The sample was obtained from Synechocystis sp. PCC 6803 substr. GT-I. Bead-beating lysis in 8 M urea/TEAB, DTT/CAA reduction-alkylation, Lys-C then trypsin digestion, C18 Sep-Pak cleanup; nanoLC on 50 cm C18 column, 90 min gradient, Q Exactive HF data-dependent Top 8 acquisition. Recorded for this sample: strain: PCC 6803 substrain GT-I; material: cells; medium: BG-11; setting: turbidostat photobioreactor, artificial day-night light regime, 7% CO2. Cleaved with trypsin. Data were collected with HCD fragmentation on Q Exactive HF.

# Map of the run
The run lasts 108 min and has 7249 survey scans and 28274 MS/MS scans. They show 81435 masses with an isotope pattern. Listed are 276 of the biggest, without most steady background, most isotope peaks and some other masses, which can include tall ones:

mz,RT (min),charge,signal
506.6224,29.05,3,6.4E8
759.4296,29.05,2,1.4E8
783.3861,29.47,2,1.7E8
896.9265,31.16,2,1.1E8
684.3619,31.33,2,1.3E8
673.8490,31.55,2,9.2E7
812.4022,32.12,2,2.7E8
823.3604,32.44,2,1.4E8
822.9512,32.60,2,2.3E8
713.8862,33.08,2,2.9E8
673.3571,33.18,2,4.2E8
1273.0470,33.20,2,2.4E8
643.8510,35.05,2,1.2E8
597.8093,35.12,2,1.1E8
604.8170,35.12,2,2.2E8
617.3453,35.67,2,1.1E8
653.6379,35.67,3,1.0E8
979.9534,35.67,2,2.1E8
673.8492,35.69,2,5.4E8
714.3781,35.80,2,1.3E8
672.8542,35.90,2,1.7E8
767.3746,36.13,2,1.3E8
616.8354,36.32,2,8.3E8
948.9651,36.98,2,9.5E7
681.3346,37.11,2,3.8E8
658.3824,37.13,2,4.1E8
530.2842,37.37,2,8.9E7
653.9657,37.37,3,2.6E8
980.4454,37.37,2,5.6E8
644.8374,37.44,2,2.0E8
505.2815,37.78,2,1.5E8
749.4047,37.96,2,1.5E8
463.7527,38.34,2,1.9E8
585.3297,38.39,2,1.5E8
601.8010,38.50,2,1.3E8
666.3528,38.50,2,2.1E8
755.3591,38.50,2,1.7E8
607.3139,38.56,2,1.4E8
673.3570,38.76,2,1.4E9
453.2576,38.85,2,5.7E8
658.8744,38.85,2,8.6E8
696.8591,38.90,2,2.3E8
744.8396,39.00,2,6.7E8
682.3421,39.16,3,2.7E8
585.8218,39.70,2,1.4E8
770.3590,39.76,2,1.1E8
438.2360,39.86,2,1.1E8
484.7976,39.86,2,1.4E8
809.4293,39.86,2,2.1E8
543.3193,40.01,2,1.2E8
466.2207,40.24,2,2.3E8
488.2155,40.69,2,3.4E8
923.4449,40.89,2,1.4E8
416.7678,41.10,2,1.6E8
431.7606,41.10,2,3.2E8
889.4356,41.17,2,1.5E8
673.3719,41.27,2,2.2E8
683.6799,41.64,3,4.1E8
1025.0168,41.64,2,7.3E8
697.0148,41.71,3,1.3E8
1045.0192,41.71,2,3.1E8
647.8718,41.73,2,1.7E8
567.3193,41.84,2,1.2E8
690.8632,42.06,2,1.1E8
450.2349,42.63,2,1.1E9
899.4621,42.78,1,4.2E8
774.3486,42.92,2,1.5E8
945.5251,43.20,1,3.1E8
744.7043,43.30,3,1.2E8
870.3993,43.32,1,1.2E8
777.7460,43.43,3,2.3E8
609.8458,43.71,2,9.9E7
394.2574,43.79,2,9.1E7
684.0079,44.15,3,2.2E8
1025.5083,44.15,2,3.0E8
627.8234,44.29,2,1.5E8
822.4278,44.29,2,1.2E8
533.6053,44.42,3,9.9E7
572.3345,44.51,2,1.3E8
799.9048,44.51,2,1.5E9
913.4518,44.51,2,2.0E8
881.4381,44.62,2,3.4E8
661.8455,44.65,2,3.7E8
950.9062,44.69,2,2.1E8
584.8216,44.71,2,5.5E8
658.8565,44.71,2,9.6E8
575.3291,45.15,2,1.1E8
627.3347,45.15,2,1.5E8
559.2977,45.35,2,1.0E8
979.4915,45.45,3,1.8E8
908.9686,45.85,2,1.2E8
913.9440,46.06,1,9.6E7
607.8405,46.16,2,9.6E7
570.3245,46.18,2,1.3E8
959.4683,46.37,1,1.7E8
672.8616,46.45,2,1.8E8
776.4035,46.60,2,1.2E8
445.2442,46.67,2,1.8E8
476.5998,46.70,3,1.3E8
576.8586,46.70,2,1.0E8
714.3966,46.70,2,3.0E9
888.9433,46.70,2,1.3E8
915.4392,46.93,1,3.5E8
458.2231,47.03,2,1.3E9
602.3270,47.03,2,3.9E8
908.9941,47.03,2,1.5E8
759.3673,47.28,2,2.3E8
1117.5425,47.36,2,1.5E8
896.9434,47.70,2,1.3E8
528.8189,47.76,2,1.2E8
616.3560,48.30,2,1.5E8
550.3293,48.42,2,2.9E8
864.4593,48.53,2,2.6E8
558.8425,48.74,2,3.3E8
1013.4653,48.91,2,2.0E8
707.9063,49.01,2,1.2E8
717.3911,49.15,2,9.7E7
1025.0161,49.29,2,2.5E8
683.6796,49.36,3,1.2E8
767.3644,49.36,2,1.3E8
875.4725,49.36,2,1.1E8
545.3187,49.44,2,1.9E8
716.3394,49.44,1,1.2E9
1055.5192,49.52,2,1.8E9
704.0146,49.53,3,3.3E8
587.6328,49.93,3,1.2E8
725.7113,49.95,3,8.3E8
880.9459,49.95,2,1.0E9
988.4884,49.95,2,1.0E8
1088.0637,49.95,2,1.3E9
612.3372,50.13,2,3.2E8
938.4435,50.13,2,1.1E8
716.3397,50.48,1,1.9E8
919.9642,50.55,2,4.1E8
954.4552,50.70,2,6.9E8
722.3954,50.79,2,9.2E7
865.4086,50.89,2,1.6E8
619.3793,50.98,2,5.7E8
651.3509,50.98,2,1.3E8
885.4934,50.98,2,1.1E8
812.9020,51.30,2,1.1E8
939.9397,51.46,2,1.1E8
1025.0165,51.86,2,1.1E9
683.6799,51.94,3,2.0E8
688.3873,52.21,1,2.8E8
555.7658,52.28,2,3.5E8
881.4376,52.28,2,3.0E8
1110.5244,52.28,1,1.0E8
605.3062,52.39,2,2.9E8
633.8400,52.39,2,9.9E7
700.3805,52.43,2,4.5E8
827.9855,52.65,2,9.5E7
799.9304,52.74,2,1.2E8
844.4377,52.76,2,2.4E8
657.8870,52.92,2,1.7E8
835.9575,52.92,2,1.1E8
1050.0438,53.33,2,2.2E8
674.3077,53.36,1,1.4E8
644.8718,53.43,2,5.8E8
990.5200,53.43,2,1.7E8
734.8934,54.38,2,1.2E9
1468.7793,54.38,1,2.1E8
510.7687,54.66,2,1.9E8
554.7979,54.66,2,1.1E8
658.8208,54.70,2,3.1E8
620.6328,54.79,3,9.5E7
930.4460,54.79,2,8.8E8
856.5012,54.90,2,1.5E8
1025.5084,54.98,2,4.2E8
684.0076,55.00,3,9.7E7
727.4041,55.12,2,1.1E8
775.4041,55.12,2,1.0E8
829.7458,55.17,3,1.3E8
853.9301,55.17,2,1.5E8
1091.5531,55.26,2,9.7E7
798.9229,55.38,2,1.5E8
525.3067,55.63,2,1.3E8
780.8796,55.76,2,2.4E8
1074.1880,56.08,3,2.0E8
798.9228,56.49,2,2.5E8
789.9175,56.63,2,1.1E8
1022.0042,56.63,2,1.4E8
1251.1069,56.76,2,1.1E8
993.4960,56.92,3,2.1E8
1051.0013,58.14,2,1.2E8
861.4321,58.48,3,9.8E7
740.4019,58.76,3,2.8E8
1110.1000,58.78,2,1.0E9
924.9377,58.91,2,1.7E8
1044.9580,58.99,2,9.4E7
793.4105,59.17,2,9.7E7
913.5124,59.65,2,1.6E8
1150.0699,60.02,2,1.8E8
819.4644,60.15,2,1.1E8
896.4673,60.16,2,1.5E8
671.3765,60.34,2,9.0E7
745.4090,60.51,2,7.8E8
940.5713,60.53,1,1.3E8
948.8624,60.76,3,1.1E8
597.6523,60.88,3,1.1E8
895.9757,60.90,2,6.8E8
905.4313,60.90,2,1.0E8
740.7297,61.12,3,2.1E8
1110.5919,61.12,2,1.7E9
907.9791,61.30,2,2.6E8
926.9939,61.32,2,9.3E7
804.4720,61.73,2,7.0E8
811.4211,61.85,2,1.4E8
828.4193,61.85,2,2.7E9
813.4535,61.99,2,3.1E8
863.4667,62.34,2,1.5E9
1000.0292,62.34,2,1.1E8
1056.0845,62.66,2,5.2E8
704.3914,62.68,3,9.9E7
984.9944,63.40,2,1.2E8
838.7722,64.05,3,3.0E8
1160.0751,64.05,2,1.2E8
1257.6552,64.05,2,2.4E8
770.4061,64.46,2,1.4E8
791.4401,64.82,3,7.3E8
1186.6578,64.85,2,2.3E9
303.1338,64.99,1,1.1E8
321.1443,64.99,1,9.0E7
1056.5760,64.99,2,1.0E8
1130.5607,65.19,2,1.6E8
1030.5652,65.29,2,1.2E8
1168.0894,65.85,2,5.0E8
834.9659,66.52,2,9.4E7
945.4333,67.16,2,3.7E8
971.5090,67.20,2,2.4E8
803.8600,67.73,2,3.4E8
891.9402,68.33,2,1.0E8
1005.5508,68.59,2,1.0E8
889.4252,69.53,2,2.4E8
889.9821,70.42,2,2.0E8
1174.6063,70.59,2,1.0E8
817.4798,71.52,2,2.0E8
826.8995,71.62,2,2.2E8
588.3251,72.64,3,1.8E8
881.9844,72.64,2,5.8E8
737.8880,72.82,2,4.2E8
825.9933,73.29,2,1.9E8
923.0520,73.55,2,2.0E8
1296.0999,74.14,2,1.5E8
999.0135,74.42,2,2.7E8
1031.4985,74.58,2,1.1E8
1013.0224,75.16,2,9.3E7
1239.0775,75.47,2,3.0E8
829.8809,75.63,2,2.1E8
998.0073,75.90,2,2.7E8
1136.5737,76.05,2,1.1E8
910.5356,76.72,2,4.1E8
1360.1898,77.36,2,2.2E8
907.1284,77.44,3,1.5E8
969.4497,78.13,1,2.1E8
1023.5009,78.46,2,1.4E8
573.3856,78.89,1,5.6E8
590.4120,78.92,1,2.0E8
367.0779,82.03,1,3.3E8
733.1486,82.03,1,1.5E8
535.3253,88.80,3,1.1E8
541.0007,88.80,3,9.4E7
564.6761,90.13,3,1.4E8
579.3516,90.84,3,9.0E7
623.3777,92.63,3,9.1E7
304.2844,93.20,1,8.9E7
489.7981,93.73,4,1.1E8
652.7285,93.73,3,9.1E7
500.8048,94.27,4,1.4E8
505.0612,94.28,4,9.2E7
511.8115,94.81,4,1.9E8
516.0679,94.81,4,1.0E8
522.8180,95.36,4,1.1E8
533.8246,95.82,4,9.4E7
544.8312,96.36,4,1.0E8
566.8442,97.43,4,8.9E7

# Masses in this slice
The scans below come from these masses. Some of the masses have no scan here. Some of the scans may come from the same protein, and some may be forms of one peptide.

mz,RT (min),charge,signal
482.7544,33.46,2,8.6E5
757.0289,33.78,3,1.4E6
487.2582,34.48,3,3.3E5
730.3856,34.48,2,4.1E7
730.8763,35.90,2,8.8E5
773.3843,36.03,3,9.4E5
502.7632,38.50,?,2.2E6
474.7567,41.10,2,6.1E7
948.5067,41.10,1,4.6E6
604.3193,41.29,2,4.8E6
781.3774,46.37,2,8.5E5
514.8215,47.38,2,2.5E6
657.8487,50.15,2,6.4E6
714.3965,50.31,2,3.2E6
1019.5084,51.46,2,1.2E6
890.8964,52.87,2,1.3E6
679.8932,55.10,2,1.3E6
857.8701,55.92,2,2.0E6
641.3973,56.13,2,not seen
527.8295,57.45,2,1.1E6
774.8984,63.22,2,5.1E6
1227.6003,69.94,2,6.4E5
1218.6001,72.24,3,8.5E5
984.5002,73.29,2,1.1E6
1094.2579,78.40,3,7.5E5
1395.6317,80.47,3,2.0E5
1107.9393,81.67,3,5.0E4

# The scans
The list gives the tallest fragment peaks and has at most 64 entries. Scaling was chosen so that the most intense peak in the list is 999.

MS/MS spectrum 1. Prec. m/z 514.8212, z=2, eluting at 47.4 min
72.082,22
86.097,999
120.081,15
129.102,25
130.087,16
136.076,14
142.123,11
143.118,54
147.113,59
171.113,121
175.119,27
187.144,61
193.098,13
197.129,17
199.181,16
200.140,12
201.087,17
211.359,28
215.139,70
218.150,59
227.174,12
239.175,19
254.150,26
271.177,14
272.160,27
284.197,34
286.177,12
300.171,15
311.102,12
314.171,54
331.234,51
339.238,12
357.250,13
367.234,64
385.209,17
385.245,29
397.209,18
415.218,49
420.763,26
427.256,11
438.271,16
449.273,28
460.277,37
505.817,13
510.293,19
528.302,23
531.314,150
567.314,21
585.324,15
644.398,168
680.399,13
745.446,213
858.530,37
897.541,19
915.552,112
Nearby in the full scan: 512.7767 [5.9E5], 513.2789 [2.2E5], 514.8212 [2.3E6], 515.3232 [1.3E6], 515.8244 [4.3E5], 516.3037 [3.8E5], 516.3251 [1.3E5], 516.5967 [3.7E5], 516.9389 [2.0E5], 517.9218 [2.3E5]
Peak identities: y1 = 147.113 | y2 = 218.150 | y3 = 331.234 | y4 = 460.277 | y5 = 531.314 | y6 = 644.398 | y7 = 745.446 | y8 = 858.530 | y9 = 915.552 | b2 = 171.113 | b3 = 284.197 | b4 = 385.245 | y1-H2O = 129.102 | y1-NH3 = 130.087 | y2-H2O = 200.140 | y8-H2O²⁺ = 420.763 | y9-H2O = 897.541 | y9-H2O²⁺ = 449.273 | b4-H2O = 367.234 | b7-H2O = 680.399 | a2 = 143.118 | a4 = 357.250 | parent-H2O²⁺ = 505.817 | internal LT-CO = 187.144 | internal LT-H2O = 197.129 | internal AE = 201.087 | internal LT = 215.139 | internal GLT-H2O = 254.150 | internal GLT = 272.160 | internal TIA = 286.177 | internal IAE = 314.171 | internal AEIA = 385.209 | internal TIAE = 415.218 | internal IAEI = 427.256 | Imm-L/I = 86.097
Candidates: {"LGLTIAEIAK": 0.99}
From: Slr5082 protein (slr5082, Q6ZEP8)

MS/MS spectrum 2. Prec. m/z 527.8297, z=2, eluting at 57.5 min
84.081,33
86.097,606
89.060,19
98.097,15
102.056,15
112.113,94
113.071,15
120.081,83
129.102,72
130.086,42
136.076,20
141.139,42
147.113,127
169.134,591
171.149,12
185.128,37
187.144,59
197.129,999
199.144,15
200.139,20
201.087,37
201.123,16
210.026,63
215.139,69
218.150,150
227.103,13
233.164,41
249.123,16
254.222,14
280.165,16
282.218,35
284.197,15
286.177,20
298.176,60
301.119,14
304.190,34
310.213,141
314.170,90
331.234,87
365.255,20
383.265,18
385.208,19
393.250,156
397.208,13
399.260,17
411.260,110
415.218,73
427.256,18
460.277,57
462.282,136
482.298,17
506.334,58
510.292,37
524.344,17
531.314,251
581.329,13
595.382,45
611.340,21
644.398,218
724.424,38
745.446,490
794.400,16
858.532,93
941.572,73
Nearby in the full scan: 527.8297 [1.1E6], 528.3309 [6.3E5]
Relative to scan 1, the neutral mass is about 26.02 Da heavier. Shared peaks include that scan's y1, y2, y3, y4, y5, y6, y7 and y8. Shifted by that mass: scan 1's b2 to 197.129, b3 to 310.213, b4 to 411.260.
Peak identities: y1 = 147.113 | y2 = 218.150 | y3 = 331.234 | y4 = 460.277 | y5 = 531.314 | y6 = 644.398 | y7 = 745.446 | y8 = 858.532 | b2 = 197.129 | b3 = 310.213 | b4 = 411.260 | b5 = 524.344 | b6 = 595.382 | b7 = 724.424 | y1-H2O = 129.102 | y1-NH3 = 130.086 | y2-H2O = 200.139 | y2-NH3 = 201.123 | b4-H2O = 393.250 | b5-H2O = 506.334 | a1 = 112.113 | a2 = 169.134 | a3 = 282.218 | a4 = 383.265 | internal IA = 185.128 | internal LT-CO = 187.144 | internal AE = 201.087 | internal LT = 215.139 | internal TIA = 286.177 | internal IAE = 314.170 | internal AEIA = 385.208 | internal LTIA = 399.260 | internal TIAE = 415.218 | internal IAEI = 427.256 | Imm-K-NH3 = 84.081 | Imm-L/I = 86.097 | Imm-E = 102.056
Candidates: {"[Delta:H(2)C(2)]-LGLTIAEIAK": 0.75}
From: Slr5082 protein (slr5082, Q6ZEP8), if the peptide is right

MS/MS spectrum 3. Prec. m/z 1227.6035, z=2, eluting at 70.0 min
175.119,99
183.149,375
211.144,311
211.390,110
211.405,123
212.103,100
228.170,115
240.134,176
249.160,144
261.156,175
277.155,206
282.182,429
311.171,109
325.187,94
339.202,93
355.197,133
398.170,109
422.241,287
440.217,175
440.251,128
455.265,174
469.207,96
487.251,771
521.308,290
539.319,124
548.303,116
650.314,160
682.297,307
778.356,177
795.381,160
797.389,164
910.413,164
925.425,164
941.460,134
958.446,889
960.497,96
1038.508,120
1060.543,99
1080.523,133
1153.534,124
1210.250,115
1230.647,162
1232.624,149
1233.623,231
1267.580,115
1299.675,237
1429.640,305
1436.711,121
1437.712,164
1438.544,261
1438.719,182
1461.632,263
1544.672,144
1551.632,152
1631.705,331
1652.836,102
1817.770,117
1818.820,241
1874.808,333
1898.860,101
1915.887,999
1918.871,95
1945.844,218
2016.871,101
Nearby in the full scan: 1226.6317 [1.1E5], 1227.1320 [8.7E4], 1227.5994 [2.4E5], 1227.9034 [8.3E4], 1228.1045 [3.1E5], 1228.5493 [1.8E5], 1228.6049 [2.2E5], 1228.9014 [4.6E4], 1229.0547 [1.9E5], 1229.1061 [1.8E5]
Peak identities: y2 = 261.156 | y4 = 487.251 | y5 = 650.314 | y6 = 797.389 | y11 = 1461.632 | y14 = 1818.820 | y15 = 1915.887 | y15²⁺ = 958.446 | b4 = 355.197 | b6 = 539.319 | y15-NH3 = 1898.860 | b3-H2O = 240.134 | b6-H2O = 521.308 | internal PIA = 282.182 | internal PPFI = 455.265
Candidates: {"GTVPIAPPFIGNC[Carbamidomethyl]FWFYPENK": 0.90}
From: Ribonucleoside-diphosphate reductase subunit alpha (nrdA, P74240)
Further peaks fit a co-eluting peptide: IYYAAGWSDFEDLFDDSNISK (2+), giving b2 = 277.155 | b3 = 440.217 | y5 = 548.303 | y7 = 778.356 | y8 = 925.425 | y9 = 1038.508 | y10 = 1153.534 | y13 = 1544.672 | y14 = 1631.705 | y16 = 1874.808 | y17 = 1945.844 | y18 = 2016.871

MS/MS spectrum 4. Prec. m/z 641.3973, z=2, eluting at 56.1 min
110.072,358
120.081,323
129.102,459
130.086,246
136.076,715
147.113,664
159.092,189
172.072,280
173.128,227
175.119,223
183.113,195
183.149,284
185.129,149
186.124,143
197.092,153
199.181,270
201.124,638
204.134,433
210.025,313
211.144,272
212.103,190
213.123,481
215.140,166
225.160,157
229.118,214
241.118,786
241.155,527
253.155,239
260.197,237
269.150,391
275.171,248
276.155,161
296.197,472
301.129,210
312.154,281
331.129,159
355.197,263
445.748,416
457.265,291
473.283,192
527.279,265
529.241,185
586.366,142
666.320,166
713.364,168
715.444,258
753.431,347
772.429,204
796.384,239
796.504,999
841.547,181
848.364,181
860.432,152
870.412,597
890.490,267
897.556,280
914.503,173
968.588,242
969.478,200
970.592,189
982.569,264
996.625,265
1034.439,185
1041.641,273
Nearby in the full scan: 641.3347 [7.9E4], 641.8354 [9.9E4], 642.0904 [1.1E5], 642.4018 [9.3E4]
Peak identities: y1 = 175.119 | y4 = 473.283 | y5 = 586.366 | y7 = 796.504 | y8 = 897.556 | y9 = 968.588 | b2 = 201.124 | b2-H2O = 183.113 | b3-H2O = 296.197 | a2 = 173.128
Candidates: {"ISLATPILANLR": 0.99}
From: Ribonucleoside-diphosphate reductase subunit alpha (nrdA, P74240)

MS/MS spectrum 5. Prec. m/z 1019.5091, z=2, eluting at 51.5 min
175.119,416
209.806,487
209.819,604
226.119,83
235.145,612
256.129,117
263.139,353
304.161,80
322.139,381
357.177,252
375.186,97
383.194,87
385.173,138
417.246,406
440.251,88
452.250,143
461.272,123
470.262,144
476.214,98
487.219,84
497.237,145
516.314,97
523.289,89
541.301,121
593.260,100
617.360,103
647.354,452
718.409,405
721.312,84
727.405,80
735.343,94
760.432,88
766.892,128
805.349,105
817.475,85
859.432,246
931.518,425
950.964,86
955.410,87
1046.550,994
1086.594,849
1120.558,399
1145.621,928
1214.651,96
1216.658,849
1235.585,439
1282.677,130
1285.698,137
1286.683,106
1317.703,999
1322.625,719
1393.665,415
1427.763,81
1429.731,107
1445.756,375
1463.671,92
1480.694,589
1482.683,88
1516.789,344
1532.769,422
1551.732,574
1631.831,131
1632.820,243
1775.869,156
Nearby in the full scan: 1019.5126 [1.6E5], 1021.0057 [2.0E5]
Peak identities: y1 = 175.119 | y2 = 304.161 | y3 = 417.246 | y4 = 516.314 | y5 = 617.360 | y6 = 718.409 | y7 = 817.475 | y8 = 931.518 | y9 = 1046.550 | y10 = 1145.621 | y11 = 1216.658 | y12 = 1317.703 | y13 = 1445.756 | y14 = 1516.789 | y15 = 1631.831 | y17 = 1775.869 | b2 = 263.139 | b6 = 593.260 | b7 = 721.312 | y13-H2O = 1427.763 | b8-NH3 = 805.349 | a2 = 235.145 | y15 13C = 1632.820
Candidates: {"YVGSDAQTAVDNVTTVLER": 0.99}
From: Cation or drug efflux system protein (slr0369, Q55584)

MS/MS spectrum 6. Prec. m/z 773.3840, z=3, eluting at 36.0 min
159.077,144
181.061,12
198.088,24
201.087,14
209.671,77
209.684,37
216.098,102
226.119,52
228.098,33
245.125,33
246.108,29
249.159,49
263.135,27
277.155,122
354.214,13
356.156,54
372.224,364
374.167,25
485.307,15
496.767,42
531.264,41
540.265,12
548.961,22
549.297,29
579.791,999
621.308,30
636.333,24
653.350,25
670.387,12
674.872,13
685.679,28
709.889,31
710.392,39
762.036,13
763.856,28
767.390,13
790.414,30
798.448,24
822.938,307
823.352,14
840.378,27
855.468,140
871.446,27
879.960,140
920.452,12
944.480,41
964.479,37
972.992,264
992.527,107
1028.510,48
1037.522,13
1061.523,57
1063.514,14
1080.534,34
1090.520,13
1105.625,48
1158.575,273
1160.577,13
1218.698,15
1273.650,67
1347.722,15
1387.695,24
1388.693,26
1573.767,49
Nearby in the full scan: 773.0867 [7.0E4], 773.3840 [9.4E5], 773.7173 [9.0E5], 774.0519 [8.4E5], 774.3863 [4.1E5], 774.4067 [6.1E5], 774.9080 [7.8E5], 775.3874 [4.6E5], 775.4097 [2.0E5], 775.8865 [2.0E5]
Peak identities: y3 = 372.224 | y4 = 485.307 | y6 = 670.387 | y8 = 798.448 | y9 = 855.468 | y10 = 992.527 | y10²⁺ = 496.767 | y12 = 1218.698 | y14²⁺ = 709.889 | y16²⁺ = 822.938 | y17²⁺ = 879.960 | y18²⁺ = 944.480 | y19²⁺ = 972.992 | y21²⁺ = 1080.534 | b2 = 159.077 | b3 = 246.108 | b4 = 374.167 | y3-H2O = 354.214 | y17-NH3²⁺ = 871.446 | y19-NH3²⁺ = 964.479 | y20-NH3²⁺ = 1028.510 | b3-H2O = 228.098 | b4-H2O = 356.156 | internal SQ-H2O = 198.088 | internal EA = 201.087 | internal SQ = 216.098 | internal PQ = 226.119 | internal PEAEL = 540.265 | internal PEAELL = 653.350 | y14²⁺ 13C = 710.392
Candidates: {"SASQGENPEAELLHGGAGQIPQK": 0.99}
From: L-amino acid dehydrogenase (slr0782, Q55629)

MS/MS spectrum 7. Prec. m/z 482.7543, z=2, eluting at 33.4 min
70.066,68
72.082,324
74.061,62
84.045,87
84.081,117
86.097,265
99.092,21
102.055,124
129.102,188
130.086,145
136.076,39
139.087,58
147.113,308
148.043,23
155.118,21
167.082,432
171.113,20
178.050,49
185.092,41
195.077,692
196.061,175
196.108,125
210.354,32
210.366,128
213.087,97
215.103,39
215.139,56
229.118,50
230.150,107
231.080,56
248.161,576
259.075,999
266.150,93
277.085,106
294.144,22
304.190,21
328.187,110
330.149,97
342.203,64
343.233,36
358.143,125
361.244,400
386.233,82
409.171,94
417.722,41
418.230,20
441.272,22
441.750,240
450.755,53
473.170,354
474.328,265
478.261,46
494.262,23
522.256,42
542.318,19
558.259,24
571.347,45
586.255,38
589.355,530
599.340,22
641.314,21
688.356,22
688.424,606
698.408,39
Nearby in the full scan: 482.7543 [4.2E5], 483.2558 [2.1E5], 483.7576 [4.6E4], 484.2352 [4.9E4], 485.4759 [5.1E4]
Peak identities: y1 = 147.113 | y2 = 248.161 | y3 = 361.244 | y4 = 474.328 | y5 = 589.355 | y6 = 688.424 | y7²⁺ = 418.230 | b2 = 277.085 | y1-H2O = 129.102 | y1-NH3 = 130.086 | y2-H2O = 230.150 | y3-H2O = 343.233 | y5-H2O = 571.347 | y7-CH4SO²⁺ = 386.233 | b2-CH4SO = 213.087 | b2-H2O = 259.075 | b3-H2O = 358.143 | b4-H2O = 473.170 | b5-H2O = 586.255 | a1 = 102.055 | parent-CH4SO²⁺ = 450.755 | internal VD = 215.103 | internal LT = 215.139 | internal DI = 229.118 | internal VDI = 328.187 | internal DIL = 342.203 | internal VDIL = 441.272 | Imm-V = 72.082 | Imm-T = 74.061 | Imm-E-H2O = 84.045 | Imm-K-NH3 = 84.081 | Imm-L/I = 86.097
Candidates: {"EM[Oxidation]VDILTK": 0.99}
From: Protein MrgA (mrgA, P73321)

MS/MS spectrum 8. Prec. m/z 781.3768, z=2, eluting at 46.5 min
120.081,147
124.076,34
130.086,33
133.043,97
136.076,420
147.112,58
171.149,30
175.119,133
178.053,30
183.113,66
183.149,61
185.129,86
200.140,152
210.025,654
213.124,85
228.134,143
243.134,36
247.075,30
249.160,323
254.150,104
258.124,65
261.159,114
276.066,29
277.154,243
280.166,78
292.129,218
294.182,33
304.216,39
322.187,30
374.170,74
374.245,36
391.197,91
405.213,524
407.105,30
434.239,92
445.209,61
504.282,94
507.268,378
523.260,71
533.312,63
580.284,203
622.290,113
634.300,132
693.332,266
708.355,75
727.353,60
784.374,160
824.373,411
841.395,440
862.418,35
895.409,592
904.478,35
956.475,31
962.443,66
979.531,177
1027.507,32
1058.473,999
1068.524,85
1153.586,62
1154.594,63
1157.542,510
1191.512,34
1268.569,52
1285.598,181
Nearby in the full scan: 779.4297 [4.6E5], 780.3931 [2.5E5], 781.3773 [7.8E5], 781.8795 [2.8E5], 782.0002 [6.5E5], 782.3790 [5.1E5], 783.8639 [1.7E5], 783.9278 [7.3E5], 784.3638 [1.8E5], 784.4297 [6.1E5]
Peak identities: y1 = 175.119 | y2 = 322.187 | y4 = 507.268 | y5 = 622.290 | y6 = 693.332 | y7 = 824.373 | y8 = 895.409 | y9 = 1058.473 | y10 = 1157.542 | y11 = 1285.598 | b2 = 277.154 | b3 = 405.213 | b4 = 504.282 | y11-NH3 = 1268.569 | y11-H2O²⁺ = 634.300 | a2 = 249.160 | internal QV-CO = 200.140 | internal QV = 228.134 | internal YQ = 292.129 | internal YQV = 391.197 | Imm-F = 120.081 | Imm-Y = 136.076
Candidates: {"LYQVYAMADGQFR": 0.99}
From: Cation or drug efflux system protein (slr0369, Q55584)

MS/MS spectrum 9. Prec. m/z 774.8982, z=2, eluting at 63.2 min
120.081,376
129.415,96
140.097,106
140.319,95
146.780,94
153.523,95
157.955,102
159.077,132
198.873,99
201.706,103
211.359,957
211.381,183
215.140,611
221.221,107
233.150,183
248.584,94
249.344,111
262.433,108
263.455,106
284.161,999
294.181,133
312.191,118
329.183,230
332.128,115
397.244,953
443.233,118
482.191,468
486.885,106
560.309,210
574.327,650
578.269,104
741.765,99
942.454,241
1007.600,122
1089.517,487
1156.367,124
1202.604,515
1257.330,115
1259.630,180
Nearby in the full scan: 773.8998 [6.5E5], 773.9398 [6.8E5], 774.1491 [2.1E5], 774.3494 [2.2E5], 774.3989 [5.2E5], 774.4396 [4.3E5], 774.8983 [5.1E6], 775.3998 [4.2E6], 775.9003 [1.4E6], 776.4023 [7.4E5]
Peak identities: y2 = 233.150 | b8 = 942.454 | b9 = 1089.517 | b10 = 1202.604 | b11 = 1259.630 | y2-H2O = 215.140 | y4-H2O = 329.183 | Imm-F = 120.081
Candidates: {"LGDREIEEFLGGTL": 0.90}
From: Serine acetyltransferase (cysE, P74089)

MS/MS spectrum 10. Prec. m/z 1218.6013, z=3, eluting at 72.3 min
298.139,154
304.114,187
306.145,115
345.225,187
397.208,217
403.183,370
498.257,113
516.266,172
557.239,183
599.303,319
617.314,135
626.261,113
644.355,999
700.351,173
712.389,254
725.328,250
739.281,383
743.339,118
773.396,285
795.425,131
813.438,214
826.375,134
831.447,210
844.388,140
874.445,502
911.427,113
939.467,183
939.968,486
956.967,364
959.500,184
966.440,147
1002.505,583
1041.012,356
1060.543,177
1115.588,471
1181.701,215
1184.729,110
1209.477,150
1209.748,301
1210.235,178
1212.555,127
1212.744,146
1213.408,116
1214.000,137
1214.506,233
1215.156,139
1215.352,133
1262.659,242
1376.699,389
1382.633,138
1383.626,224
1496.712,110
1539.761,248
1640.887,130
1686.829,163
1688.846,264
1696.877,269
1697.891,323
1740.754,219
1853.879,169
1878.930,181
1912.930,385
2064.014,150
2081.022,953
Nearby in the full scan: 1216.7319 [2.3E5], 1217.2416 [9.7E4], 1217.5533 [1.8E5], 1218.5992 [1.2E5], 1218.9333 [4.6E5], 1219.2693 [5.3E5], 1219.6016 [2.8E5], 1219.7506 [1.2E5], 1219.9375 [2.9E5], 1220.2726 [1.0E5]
Peak identities: y3 = 345.225 | y6 = 644.355 | y7 = 773.396 | y8 = 874.445 | y9 = 1002.505 | y10 = 1115.588 | y11 = 1262.659 | y12 = 1376.699 | y13 = 1539.761 | y14 = 1686.829 | y16 = 1912.930 | y16²⁺ = 956.967 | y18 = 2081.022 | y18²⁺ = 1041.012 | b3 = 304.114 | b4 = 403.183 | b5 = 516.266 | b6 = 617.314 | b8 = 831.447 | b5-H2O = 498.257 | b6-H2O = 599.303 | b7-H2O = 712.389 | b8-H2O = 813.438 | internal PAE = 298.139 | internal PAEV = 397.208 | internal PAEVC[Carbamidomethyl] = 557.239
Candidates: {"STDVITLTPAEVC[Carbamidomethyl]SVPAPEFYNFLQTEPMAGIR": 0.99}
From: Catabolite gene activator protein (sll1371, P74171)

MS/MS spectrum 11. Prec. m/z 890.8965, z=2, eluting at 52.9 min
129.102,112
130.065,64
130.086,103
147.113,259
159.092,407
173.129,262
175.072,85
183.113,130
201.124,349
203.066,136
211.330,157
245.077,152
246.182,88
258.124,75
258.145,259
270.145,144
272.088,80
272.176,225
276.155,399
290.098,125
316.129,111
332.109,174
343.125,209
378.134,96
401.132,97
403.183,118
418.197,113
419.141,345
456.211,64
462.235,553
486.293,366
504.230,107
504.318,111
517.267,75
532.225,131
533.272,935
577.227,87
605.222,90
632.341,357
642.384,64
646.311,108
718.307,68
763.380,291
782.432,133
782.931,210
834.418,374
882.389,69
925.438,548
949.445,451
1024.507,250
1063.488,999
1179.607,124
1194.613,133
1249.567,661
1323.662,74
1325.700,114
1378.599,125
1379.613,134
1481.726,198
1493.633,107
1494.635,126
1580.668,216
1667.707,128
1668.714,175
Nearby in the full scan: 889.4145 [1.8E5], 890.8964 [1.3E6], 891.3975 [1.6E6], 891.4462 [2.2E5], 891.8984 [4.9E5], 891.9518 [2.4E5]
Peak identities: y1 = 147.113 | y2 = 276.155 | y3 = 462.235 | y4 = 533.272 | y5 = 632.341 | y6 = 763.380 | y7 = 834.418 | y8 = 949.445 | y9 = 1063.488 | y10 = 1249.567 | y11 = 1378.599 | y12 = 1493.633 | y13 = 1580.668 | y14 = 1667.707 | b2 = 201.124 | b4 = 403.183 | b5 = 532.225 | b6 = 718.307 | y1-H2O = 129.102 | y1-NH3 = 130.086 | y2-H2O = 258.145 | b2-H2O = 183.113 | b3-H2O = 270.145 | a2 = 173.129 | a5 = 504.230 | parent-NH3²⁺ = 882.389 | internal SS = 175.072 | internal SD = 203.066 | internal DE = 245.077 | internal AW = 258.124 | internal SSD-H2O = 272.088 | internal SSD = 290.098 | internal EW = 316.129 | internal SDE = 332.109 | internal SSDE = 419.141 | Imm-W = 159.092 | y11 13C = 1379.613 | y12 13C = 1494.635 | y14 13C = 1668.714
Candidates: {"ISSDEWNDAMVAWEK": 0.99}
From: L-amino acid dehydrogenase (slr0782, Q55629)

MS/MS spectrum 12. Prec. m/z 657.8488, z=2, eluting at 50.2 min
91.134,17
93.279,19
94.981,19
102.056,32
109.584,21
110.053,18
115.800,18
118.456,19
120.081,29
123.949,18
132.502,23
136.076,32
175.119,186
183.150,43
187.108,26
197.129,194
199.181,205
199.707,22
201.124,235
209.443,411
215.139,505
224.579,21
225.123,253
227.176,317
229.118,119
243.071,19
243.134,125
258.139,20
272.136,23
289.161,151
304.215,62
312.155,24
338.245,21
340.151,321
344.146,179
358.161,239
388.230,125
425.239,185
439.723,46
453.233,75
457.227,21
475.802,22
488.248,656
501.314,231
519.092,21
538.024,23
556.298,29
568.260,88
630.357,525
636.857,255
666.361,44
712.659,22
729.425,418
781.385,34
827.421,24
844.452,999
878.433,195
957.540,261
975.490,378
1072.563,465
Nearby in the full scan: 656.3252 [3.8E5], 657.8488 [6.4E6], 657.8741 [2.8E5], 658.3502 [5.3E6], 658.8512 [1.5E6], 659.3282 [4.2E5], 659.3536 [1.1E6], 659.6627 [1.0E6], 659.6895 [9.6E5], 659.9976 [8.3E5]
Peak identities: y1 = 175.119 | y2 = 289.161 | y3 = 388.230 | y4 = 501.314 | y5 = 630.357 | y6 = 729.425 | y7 = 844.452 | y8 = 957.540 | y9 = 1072.563 | b2 = 243.134 | b3 = 358.161 | y2-NH3 = 272.136 | y7-NH3 = 827.421 | b2-H2O = 225.123 | b3-H2O = 340.151 | b4-H2O = 453.233 | b5-H2O = 568.260 | a1 = 102.056 | a2 = 215.139 | internal LD-CO = 201.124 | internal LD = 229.118 | internal DID = 344.146 | internal LDID = 457.227
Candidates: {"ELDIDVELVNR": 0.99}
From: Slr5082 protein (slr5082, Q6ZEP8)
Further peaks fit a co-eluting peptide: LIIPPDLAYGSR (2+), giving b2 = 227.176 | y6 = 666.361 | y7 = 781.385 | y8 = 878.433 | y9 = 975.490

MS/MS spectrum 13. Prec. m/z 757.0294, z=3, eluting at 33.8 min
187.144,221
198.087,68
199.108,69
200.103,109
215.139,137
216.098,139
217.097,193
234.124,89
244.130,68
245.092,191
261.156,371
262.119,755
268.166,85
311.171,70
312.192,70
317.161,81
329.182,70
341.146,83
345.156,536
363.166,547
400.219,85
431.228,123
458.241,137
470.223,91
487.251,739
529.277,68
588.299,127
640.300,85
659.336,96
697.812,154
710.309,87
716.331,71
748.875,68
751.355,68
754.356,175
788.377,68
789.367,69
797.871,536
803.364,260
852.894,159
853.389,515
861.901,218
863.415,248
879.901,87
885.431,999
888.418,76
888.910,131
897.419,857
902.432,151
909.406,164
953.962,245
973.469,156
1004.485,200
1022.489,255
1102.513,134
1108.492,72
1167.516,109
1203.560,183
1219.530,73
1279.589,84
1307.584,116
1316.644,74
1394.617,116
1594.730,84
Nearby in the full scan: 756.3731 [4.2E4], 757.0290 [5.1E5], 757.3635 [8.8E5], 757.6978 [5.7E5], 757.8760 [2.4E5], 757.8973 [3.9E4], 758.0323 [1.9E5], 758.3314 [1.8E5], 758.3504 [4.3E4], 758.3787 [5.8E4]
Peak identities: y2 = 261.156 | y4 = 487.251 | y4²⁺ = 244.130 | y5 = 588.299 | y6 = 659.336 | y7 = 788.377 | y8 = 885.431 | y9 = 1022.489 | y11 = 1279.589 | y11²⁺ = 640.300 | y12 = 1394.617 | y12²⁺ = 697.812 | y13²⁺ = 754.356 | y14 = 1594.730 | y14²⁺ = 797.871 | y15²⁺ = 861.901 | y16²⁺ = 897.419 | y17²⁺ = 953.962 | y18²⁺ = 1004.485 | b2 = 262.119 | b3 = 363.166 | y4-NH3 = 470.223 | y15-H2O²⁺ = 852.894 | y15-NH3²⁺ = 853.389 | y16-H2O²⁺ = 888.418 | y16-NH3²⁺ = 888.910 | b2-NH3 = 245.092 | b3-H2O = 345.156 | b4-H2O = 458.241 | b5-H2O = 529.277 | b9-NH3 = 973.469 | b10-NH3 = 1102.513 | a2 = 234.124 | parent-NH3³⁺ = 751.355 | internal TL-CO = 187.144 | internal NT-H2O = 198.087 | internal TP = 199.108 | internal AQ = 200.103 | internal TL = 215.139 | internal NT = 216.098 | internal NTL-H2O = 311.171 | internal NTL = 329.182 | internal PEN = 341.146 | internal NTLA = 400.219
Candidates: {"FNTLAQSLDEQHPEATPENK": 0.99}
From: L-amino acid dehydrogenase (slr0782, Q55629)

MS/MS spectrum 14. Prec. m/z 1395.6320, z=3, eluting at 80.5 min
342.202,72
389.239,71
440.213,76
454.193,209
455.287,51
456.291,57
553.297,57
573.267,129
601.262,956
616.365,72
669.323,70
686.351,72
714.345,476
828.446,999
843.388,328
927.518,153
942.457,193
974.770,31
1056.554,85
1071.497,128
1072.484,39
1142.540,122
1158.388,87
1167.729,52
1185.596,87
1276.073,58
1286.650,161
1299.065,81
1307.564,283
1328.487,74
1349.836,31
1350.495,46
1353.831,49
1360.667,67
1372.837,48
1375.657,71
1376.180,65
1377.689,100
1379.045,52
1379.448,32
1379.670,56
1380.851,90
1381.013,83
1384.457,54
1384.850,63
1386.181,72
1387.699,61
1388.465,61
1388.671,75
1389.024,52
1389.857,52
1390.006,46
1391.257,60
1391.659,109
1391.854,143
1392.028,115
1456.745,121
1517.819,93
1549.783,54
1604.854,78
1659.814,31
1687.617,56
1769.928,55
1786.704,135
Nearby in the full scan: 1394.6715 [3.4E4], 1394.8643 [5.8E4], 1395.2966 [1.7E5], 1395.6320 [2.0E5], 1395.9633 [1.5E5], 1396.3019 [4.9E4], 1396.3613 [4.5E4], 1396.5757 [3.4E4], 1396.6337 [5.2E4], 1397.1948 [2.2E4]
Peak identities: y3 = 389.239 | y5 = 616.365 | y7 = 828.446 | y8 = 927.518 | y9 = 1056.554 | y10 = 1185.596 | y11 = 1286.650 | y13 = 1456.745 | b12 = 1388.671 | b4-H2O = 454.193 | b5-H2O = 601.262 | b6-H2O = 714.345 | b7-H2O = 843.388 | b8-H2O = 942.457 | b9-H2O = 1071.497 | b9-NH3 = 1072.484 | b10-H2O = 1142.540 | a12 = 1360.667 | internal IEV = 342.202 | internal PDNL = 440.213 | internal PDNLI = 553.297
Candidates: {"Q[Deamidated]DLNFIEVEALDAQPGDTFMMC[Carbamidomethyl]SDGLTEEVPDNLIEK": 0.60, "QDLN[Deamidated]FIEVEALDAQPGDTFMMC[Carbamidomethyl]SDGLTEEVPDNLIEK": 0.30}
From: Sll1771 protein (sll1771, P73626)

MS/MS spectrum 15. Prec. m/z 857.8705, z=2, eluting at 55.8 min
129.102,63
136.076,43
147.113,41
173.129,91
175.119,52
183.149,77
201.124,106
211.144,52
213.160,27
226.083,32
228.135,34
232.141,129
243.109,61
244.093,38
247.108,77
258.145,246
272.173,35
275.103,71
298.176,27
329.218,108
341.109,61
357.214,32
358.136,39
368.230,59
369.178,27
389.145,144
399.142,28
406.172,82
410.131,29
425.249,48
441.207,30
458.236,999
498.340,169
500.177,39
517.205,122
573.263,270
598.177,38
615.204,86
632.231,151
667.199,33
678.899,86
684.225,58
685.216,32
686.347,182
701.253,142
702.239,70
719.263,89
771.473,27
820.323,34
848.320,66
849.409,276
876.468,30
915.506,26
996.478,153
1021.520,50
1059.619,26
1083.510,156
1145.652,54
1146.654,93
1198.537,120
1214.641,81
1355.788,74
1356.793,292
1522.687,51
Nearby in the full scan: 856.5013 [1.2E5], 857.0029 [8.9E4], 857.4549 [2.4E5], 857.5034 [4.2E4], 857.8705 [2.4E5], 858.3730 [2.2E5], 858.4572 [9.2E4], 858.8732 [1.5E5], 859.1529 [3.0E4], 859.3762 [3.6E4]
Peak identities: y1 = 175.119 | y2 = 232.141 | y4 = 458.236 | y5 = 573.263 | y6 = 686.347 | y7 = 849.409 | y8 = 996.478 | y9 = 1083.510 | y10 = 1198.537 | b2 = 275.103 | b3 = 389.145 | b4 = 517.205 | b5 = 632.231 | b6 = 719.263 | y4-NH3 = 441.207 | b4-NH3 = 500.177 | b5-NH3 = 615.204 | b6-H2O = 701.253 | b6-NH3 = 702.239 | b7-H2O = 848.320 | a2 = 247.108 | internal NQ = 243.109 | internal QD = 244.093 | internal NQD = 358.136 | internal YNQ = 406.172 | Imm-Y = 136.076
Candidates: {"[Gln->pyro-Glu]-QYNQDSFYLDPEGR": 0.99}
From: Sll1771 protein (sll1771, P73626)

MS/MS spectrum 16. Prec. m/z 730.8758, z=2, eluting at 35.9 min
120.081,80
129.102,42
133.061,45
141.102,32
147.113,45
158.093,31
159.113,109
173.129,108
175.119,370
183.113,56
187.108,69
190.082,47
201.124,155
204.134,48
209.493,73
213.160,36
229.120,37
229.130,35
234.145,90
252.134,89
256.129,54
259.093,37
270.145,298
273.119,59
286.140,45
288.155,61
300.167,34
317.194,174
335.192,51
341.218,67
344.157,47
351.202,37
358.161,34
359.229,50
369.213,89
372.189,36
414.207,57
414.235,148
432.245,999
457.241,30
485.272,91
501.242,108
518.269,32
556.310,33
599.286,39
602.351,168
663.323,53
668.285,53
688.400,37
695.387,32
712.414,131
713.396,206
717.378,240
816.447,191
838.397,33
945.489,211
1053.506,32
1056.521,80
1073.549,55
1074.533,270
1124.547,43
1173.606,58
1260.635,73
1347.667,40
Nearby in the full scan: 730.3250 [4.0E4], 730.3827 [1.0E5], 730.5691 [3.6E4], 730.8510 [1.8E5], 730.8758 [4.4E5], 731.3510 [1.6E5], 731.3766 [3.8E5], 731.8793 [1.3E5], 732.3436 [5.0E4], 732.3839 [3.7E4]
Peak identities: y1 = 147.113 | y2 = 234.145 | y3 = 335.192 | y4 = 432.245 | y6 = 602.351 | y7 = 717.378 | y8 = 816.447 | y9 = 945.489 | y10 = 1074.533 | y11 = 1173.606 | y12 = 1260.635 | y13 = 1347.667 | b2 = 201.124 | b3 = 288.155 | y1-H2O = 129.102 | y4-H2O = 414.235 | y10-H2O = 1056.521 | b2-H2O = 183.113 | b3-H2O = 270.145 | b4-H2O = 369.213 | a2 = 173.129 | internal SV-CO = 159.113 | internal SV = 187.108 | internal VQ[Deamidated] = 229.120 | internal Q[Deamidated]E = 259.093 | internal DGI = 286.140 | internal VQ[Deamidated]E = 358.161
Candidates: {"LSSVQ[Deamidated]EVDGIPTSK": 0.99}
From: Protein MrgA (mrgA, P73321)

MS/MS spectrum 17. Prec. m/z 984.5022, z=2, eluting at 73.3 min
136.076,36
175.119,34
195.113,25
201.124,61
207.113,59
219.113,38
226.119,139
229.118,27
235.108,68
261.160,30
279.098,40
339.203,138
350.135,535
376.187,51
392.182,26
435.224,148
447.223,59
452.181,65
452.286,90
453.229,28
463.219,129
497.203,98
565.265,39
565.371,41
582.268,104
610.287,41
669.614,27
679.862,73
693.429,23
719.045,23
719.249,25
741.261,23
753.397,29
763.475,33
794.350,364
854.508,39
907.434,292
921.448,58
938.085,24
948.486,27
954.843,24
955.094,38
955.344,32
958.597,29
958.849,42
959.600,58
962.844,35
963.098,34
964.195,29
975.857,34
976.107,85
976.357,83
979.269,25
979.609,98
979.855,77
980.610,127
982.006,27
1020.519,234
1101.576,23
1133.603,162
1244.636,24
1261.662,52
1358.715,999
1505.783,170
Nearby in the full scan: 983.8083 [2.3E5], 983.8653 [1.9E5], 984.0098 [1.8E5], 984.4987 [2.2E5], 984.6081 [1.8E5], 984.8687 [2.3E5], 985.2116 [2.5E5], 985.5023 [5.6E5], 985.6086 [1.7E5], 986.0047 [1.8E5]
Peak identities: y1 = 175.119 | y3 = 453.229 | y4 = 582.268 | y6 = 794.350 | y7 = 907.434 | y8 = 1020.519 | y9 = 1133.603 | y10 = 1261.662 | y11 = 1358.715 | y11²⁺ = 679.862 | y12 = 1505.783 | y12²⁺ = 753.397 | b2 = 235.108 | b3 = 350.135 | b4 = 463.219 | b5 = 610.287 | b8 = 948.486 | y10-NH3 = 1244.636 | a2 = 207.113 | a4 = 435.224 | internal DI-CO = 201.124 | internal PQ = 226.119 | internal DI = 229.118 | internal IF = 261.160 | internal YD = 279.098 | internal PQL = 339.203 | internal DIF = 376.187 | internal YDI = 392.182 | internal PQLI = 452.286 | internal PQLIL = 565.371 | Imm-Y = 136.076
Candidates: {"AYDIFPQLILPDEFMR": 0.99}
From: Ribonucleoside-diphosphate reductase subunit alpha (nrdA, P74240)

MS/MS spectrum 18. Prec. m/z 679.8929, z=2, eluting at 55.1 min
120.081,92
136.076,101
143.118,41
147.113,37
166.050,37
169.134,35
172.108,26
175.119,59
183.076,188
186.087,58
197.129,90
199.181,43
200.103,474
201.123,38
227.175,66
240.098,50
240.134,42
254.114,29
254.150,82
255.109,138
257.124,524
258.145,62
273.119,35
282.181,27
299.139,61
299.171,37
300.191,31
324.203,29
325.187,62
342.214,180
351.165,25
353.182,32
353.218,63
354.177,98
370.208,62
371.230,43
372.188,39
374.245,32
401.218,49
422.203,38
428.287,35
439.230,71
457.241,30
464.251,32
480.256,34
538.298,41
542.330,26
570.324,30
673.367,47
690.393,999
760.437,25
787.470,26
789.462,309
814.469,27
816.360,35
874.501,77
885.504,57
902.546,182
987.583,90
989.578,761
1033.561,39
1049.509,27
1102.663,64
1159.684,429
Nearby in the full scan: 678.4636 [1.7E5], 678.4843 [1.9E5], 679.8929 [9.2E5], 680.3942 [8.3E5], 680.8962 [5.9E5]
Peak identities: y1 = 175.119 | y4 = 480.256 | y6 = 690.393 | y7 = 789.462 | y8 = 902.546 | y9 = 989.578 | y10 = 1102.663 | y11 = 1159.684 | b2 = 200.103 | b3 = 257.124 | b4 = 370.208 | b5 = 457.241 | b6 = 570.324 | y6-NH3 = 673.367 | b2-NH3 = 183.076 | b3-NH3 = 240.098 | b4-NH3 = 353.182 | b5-H2O = 439.230 | a2 = 172.108 | a4 = 342.214 | a6 = 542.330 | internal VP-CO = 169.134 | internal QG = 186.087 | internal VP = 197.129 | internal IS = 201.123 | internal GIS-H2O = 240.134 | internal GIS = 258.145 | internal SLV-H2O = 282.181 | internal QGI = 299.171 | internal SLV = 300.191 | internal GISL = 371.230 | Imm-F = 120.081
Candidates: {"AQGISLVPISAFR": 0.99}
From: Sll0034 protein (sll0034, Q55454)
Further peaks fit a co-eluting peptide: ILFVAAEVSPLAK (2+), giving y1 = 147.113 | b2 = 227.175 | b3 = 374.245 | y4 = 428.287 | y8 = 814.469 | y9 = 885.504

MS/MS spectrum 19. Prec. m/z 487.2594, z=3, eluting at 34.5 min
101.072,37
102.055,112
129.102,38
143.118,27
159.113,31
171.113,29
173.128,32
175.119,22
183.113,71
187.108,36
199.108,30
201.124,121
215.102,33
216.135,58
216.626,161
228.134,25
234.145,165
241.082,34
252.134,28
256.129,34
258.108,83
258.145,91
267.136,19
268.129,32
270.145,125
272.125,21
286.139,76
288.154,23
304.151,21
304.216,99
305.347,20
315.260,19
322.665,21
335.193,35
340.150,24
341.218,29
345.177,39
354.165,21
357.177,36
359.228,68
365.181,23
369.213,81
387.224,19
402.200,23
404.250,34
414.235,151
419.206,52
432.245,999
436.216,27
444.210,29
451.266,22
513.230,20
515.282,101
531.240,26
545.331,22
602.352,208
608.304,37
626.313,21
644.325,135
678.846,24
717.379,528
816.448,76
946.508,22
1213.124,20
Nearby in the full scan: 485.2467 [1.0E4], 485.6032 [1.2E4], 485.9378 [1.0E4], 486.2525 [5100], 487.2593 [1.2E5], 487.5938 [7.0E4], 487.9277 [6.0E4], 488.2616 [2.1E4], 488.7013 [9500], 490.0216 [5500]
Against scan 16, the neutral mass is about 0.98 Da lighter. Shared peaks include scan 16's b2, b3, y2, y3, y4, y6, y7 and y8.
Peak identities: y2 = 234.145 | y3 = 335.193 | y4 = 432.245 | y4²⁺ = 216.626 | y5 = 545.331 | y6 = 602.352 | y7 = 717.379 | y8 = 816.448 | b2 = 201.124 | b3 = 288.154 | b4 = 387.224 | b5 = 515.282 | b6 = 644.325 | y1-H2O = 129.102 | y2-H2O = 216.135 | y4-H2O = 414.235 | b2-H2O = 183.113 | b3-H2O = 270.145 | b4-H2O = 369.213 | b6-H2O = 626.313 | a2 = 173.128 | a4 = 359.228 | internal GI-CO = 143.118 | internal SV-CO = 159.113 | internal GI = 171.113 | internal SV = 187.108 | internal PT = 199.108 | internal VD = 215.102 | internal VQ = 228.134 | internal QE = 258.108 | internal VDG = 272.125 | internal DGI = 286.139 | internal VQE = 357.177 | internal SSVQ = 402.200 | internal SVQE = 444.210 | Imm-Q = 101.072 | Imm-E = 102.055
Candidates: {"LSSVQEVDGIPTSK": 0.99}
From: Protein MrgA (mrgA, P73321)

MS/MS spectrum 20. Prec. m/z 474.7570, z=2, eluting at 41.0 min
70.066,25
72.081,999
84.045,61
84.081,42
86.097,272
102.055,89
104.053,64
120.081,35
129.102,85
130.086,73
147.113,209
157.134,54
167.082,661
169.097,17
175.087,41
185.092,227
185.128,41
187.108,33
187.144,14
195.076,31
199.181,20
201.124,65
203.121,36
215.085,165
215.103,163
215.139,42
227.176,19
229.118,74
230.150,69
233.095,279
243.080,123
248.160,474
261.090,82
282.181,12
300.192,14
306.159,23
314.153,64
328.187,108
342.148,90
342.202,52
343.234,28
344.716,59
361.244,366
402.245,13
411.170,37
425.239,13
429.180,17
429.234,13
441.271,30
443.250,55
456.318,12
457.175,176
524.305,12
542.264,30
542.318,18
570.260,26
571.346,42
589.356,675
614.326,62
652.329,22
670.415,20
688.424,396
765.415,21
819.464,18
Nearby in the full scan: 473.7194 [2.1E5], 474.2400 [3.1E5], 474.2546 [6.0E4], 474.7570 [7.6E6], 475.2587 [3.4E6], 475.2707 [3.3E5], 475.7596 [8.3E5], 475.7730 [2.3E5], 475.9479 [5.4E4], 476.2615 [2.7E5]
Against scan 7, the neutral mass is about 15.99 Da lighter. Recurring here: scan 7's y1, y2, y3, y5 and y6. Shifted by that mass: scan 7's b2 to 261.090.
Peak identities: y1 = 147.113 | y2 = 248.160 | y3 = 361.244 | y5 = 589.356 | y6 = 688.424 | y6²⁺ = 344.716 | y7 = 819.464 | b2 = 261.090 | y1-H2O = 129.102 | y1-NH3 = 130.086 | y2-H2O = 230.150 | y3-H2O = 343.234 | y4-H2O = 456.318 | y5-H2O = 571.346 | y6-H2O = 670.415 | b2-H2O = 243.080 | b3-H2O = 342.148 | b4-H2O = 457.175 | b5-H2O = 570.260 | a1 = 102.055 | a2 = 233.095 | internal VD-CO = 187.108 | internal LT-CO = 187.144 | internal IL-CO = 199.181 | internal DI-CO = 201.124 | internal VD = 215.103 | internal LT = 215.139 | internal IL = 227.176 | internal DI = 229.118 | internal VDI = 328.187 | internal DIL = 342.202 | internal VDIL = 441.271 | internal DILT = 443.250 | Imm-V = 72.081 | Imm-E-H2O = 84.045 | Imm-K-NH3 = 84.081 | Imm-L/I = 86.097 | Imm-M = 104.053
Candidates: {"EMVDILTK": 0.99}
From: Protein MrgA (mrgA, P73321)

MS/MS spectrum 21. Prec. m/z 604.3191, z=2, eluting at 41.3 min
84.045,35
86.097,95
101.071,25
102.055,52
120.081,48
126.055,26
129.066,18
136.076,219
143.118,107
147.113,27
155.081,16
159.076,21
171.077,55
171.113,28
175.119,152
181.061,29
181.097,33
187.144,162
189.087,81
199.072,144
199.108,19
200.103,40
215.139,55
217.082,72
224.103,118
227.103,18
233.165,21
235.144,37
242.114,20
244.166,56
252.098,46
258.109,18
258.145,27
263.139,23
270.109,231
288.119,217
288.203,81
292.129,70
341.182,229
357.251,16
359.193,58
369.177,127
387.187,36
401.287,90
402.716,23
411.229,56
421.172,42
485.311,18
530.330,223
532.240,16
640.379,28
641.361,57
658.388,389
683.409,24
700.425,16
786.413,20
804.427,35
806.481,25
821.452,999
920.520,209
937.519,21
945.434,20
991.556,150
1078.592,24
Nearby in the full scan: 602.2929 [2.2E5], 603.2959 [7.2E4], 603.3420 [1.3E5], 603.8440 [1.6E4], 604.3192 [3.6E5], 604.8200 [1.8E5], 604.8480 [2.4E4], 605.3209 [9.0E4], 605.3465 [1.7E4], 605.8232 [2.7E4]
Peak identities: y1 = 175.119 | y2 = 288.203 | y3 = 401.287 | y4 = 530.330 | y5 = 658.388 | y6 = 821.452 | y6²⁺ = 411.229 | y7 = 920.520 | y8 = 991.556 | y9 = 1078.592 | b2 = 217.082 | b3 = 288.119 | b4 = 387.187 | y5-H2O = 640.379 | y5-NH3 = 641.361 | y6-NH3 = 804.427 | y6-NH3²⁺ = 402.716 | b2-H2O = 199.072 | b3-H2O = 270.109 | b4-H2O = 369.177 | b5-H2O = 532.240 | a1 = 102.055 | a2 = 189.087 | a4 = 359.193 | internal AV-CO = 143.118 | internal SA = 159.076 | internal AV = 171.113 | internal VY-CO = 235.144 | internal QE = 258.109 | internal SAV = 258.145 | internal VY = 263.139 | internal YQ = 292.129 | internal YQE = 421.172 | Imm-E-H2O = 84.045 | Imm-L/I = 86.097 | Imm-Q = 101.071 | Imm-Y = 136.076
Candidates: {"ESAVYQEILR": 0.99}
From: a variant or close relative of Slr5082 protein (slr5082, Q6ZEP8)

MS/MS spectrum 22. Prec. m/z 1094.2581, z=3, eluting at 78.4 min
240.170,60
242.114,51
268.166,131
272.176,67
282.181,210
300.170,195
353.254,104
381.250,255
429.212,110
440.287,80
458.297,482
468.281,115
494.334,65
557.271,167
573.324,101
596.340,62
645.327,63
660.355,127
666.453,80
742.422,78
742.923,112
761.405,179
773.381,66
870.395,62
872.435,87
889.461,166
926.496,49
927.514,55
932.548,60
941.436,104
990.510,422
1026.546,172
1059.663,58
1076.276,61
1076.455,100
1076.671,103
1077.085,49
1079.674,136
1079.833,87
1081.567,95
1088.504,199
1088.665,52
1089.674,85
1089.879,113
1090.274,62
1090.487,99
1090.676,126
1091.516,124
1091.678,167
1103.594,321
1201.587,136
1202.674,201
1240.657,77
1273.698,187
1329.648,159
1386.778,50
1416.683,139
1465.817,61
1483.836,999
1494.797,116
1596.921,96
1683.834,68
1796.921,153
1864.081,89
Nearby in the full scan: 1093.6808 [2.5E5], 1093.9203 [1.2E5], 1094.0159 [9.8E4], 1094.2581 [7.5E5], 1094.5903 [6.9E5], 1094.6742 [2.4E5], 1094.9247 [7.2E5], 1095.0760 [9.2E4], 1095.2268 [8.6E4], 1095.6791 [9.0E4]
Peak identities: y4 = 458.297 | y5 = 573.324 | y6 = 660.355 | y7 = 761.405 | y8 = 889.461 | y9 = 990.510 | y10 = 1103.594 | y12 = 1273.698 | y13 = 1386.778 | y14 = 1483.836 | y14²⁺ = 742.422 | y15 = 1596.921 | y18 = 1864.081 | y18²⁺ = 932.548 | b2 = 300.170 | b3 = 429.212 | b4 = 557.271 | b7 = 870.395 | b8 = 941.436 | b9 = 1088.504 | b10 = 1201.587 | b11 = 1329.648 | b12 = 1416.683 | b15 = 1683.834 | b16 = 1796.921 | y4-H2O = 440.287 | y8-NH3 = 872.435 | y14-H2O = 1465.817 | a2 = 272.176 | internal SPG = 242.114 | internal PGL = 268.166 | internal PLA = 282.181 | internal PGLL = 381.250 | internal PLAVL = 494.334 | internal PSEAFL = 645.327 | y14²⁺ 13C = 742.923
Candidates: {"LWEQPSEAFLQSPGLLPLAVLTQTSDPTLK picked at isotope +1": 0.99}
From: a variant or close relative of Slr5082 protein (slr5082, Q6ZEP8)

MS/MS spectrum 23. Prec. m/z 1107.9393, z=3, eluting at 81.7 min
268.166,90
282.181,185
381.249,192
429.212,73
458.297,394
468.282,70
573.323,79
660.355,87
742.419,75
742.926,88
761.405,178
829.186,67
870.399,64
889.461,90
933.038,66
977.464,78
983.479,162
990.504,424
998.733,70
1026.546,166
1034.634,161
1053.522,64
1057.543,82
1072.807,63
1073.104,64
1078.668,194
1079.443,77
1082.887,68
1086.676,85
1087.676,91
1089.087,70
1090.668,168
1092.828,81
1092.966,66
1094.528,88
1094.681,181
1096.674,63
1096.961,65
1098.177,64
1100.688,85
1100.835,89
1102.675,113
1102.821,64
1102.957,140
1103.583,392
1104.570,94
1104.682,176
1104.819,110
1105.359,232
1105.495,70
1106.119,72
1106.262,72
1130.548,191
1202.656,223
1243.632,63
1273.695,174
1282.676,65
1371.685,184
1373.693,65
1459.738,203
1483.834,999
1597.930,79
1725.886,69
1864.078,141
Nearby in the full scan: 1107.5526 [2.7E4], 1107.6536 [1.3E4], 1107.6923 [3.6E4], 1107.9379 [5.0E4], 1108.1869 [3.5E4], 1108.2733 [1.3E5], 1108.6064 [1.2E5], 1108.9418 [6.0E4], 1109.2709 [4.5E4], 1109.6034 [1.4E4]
Peak identities: y4 = 458.297 | y5 = 573.323 | y6 = 660.355 | y7 = 761.405 | y8 = 889.461 | y9 = 990.504 | y10 = 1103.583 | y11 = 1202.656 | y12 = 1273.695 | y14 = 1483.834 | y14²⁺ = 742.419 | y18 = 1864.078 | b3 = 429.212 | b7 = 870.399 | b8 = 983.479 | b9 = 1130.548 | b10 = 1243.632 | b11 = 1371.685 | b15 = 1725.886 | internal PGL = 268.166 | internal PLA = 282.181 | internal PGLL = 381.249 | y14²⁺ 13C = 742.926
Candidates: {"LWEQPSEIFLQSPGLLPLAVLTQTSDPTLK": 0.99}
From: a variant or close relative of Slr5082 protein (slr5082, Q6ZEP8)

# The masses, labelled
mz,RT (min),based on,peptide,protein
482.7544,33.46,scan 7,EM[Oxidation]VDILTK,mrgA
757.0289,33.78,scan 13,FNTLAQSLDEQHPEATPENK,slr0782
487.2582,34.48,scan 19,LSSVQEVDGIPTSK,mrgA
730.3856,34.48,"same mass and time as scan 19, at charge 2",LSSVQEVDGIPTSK,mrgA
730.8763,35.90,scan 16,LSSVQ[Deamidated]EVDGIPTSK,mrgA
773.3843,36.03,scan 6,SASQGENPEAELLHGGAGQIPQK,slr0782
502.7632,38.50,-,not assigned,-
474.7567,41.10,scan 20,EMVDILTK,mrgA
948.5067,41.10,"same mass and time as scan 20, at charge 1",EMVDILTK,mrgA
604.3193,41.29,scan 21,ESAVYQEILR,a variant or close relative of Slr5082 protein (Q6ZEP8)
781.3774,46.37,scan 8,LYQVYAMADGQFR,Cation or drug efflux system protein (Q55584)
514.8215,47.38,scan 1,LGLTIAEIAK,Slr5082 protein (Q6ZEP8)
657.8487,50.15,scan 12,ELDIDVELVNR,Slr5082 protein (Q6ZEP8)
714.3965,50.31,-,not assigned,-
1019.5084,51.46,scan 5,YVGSDAQTAVDNVTTVLER,Cation or drug efflux system protein (Q55584)
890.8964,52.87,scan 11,ISSDEWNDAMVAWEK,slr0782
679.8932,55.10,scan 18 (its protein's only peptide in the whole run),AQGISLVPISAFR,Sll0034 protein (Q55454) (rests on one peptide)
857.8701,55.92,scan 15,[Gln->pyro-Glu]-QYNQDSFYLDPEGR,Sll1771 protein (P73626)
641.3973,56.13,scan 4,ISLATPILANLR,nrdA
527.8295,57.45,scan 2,[Delta:H(2)C(2)]-LGLTIAEIAK (uncertain),"Slr5082 protein (Q6ZEP8), if the peptide is right"
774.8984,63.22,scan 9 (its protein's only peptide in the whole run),LGDREIEEFLGGTL,cysE (rests on one peptide)
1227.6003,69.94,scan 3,GTVPIAPPFIGNC[Carbamidomethyl]FWFYPENK,nrdA
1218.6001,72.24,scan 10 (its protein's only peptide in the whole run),STDVITLTPAEVC[Carbamidomethyl]SVPAPEFYNFLQTEPMAGIR,Catabolite gene activator protein (P74171) (rests on one peptide)
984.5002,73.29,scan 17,AYDIFPQLILPDEFMR,nrdA
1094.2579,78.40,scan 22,LWEQPSEAFLQSPGLLPLAVLTQTSDPTLK picked at isotope +1,a variant or close relative of Slr5082 protein (Q6ZEP8)
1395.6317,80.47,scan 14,Q[Deamidated]DLNFIEVEALDAQPGDTFMMC[Carbamidomethyl]SDGLTEEVPDNLIEK (uncertain),Sll1771 protein (P73626)
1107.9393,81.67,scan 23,LWEQPSEIFLQSPGLLPLAVLTQTSDPTLK,a variant or close relative of Slr5082 protein (Q6ZEP8)

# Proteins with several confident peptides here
- Scans 1, 12, 21, 22 and 23: 5 peptides of Slr5082 protein (slr5082, Q6ZEP8) or of its close relatives. Scan 2 may belong here too.
- Scans 3, 4 and 17: 3 peptides of Ribonucleoside-diphosphate reductase subunit alpha (nrdA, P74240). These scans cover residues 224-235, 349-364 and 660-680 of its 767 residues.
- Scans 5 and 8: 2 peptides of Cation or drug efflux system protein (slr0369, Q55584). These scans cover residues 53-71 and 775-787 of its 1083 residues.
- Scans 6, 11 and 13: 3 peptides of L-amino acid dehydrogenase (slr0782, Q55629). These scans cover residues 132-166 and 219-241 of its 471 residues.
- Scans 7, 16, 19 and 20: 2 peptides of Protein MrgA (mrgA, P73321). These scans cover residues 88-109 of its 156 residues.
- Scans 14 and 15: 2 peptides of Sll1771 protein (sll1771, P73626). These scans cover residues 24-37 and 176-212 of its 254 residues.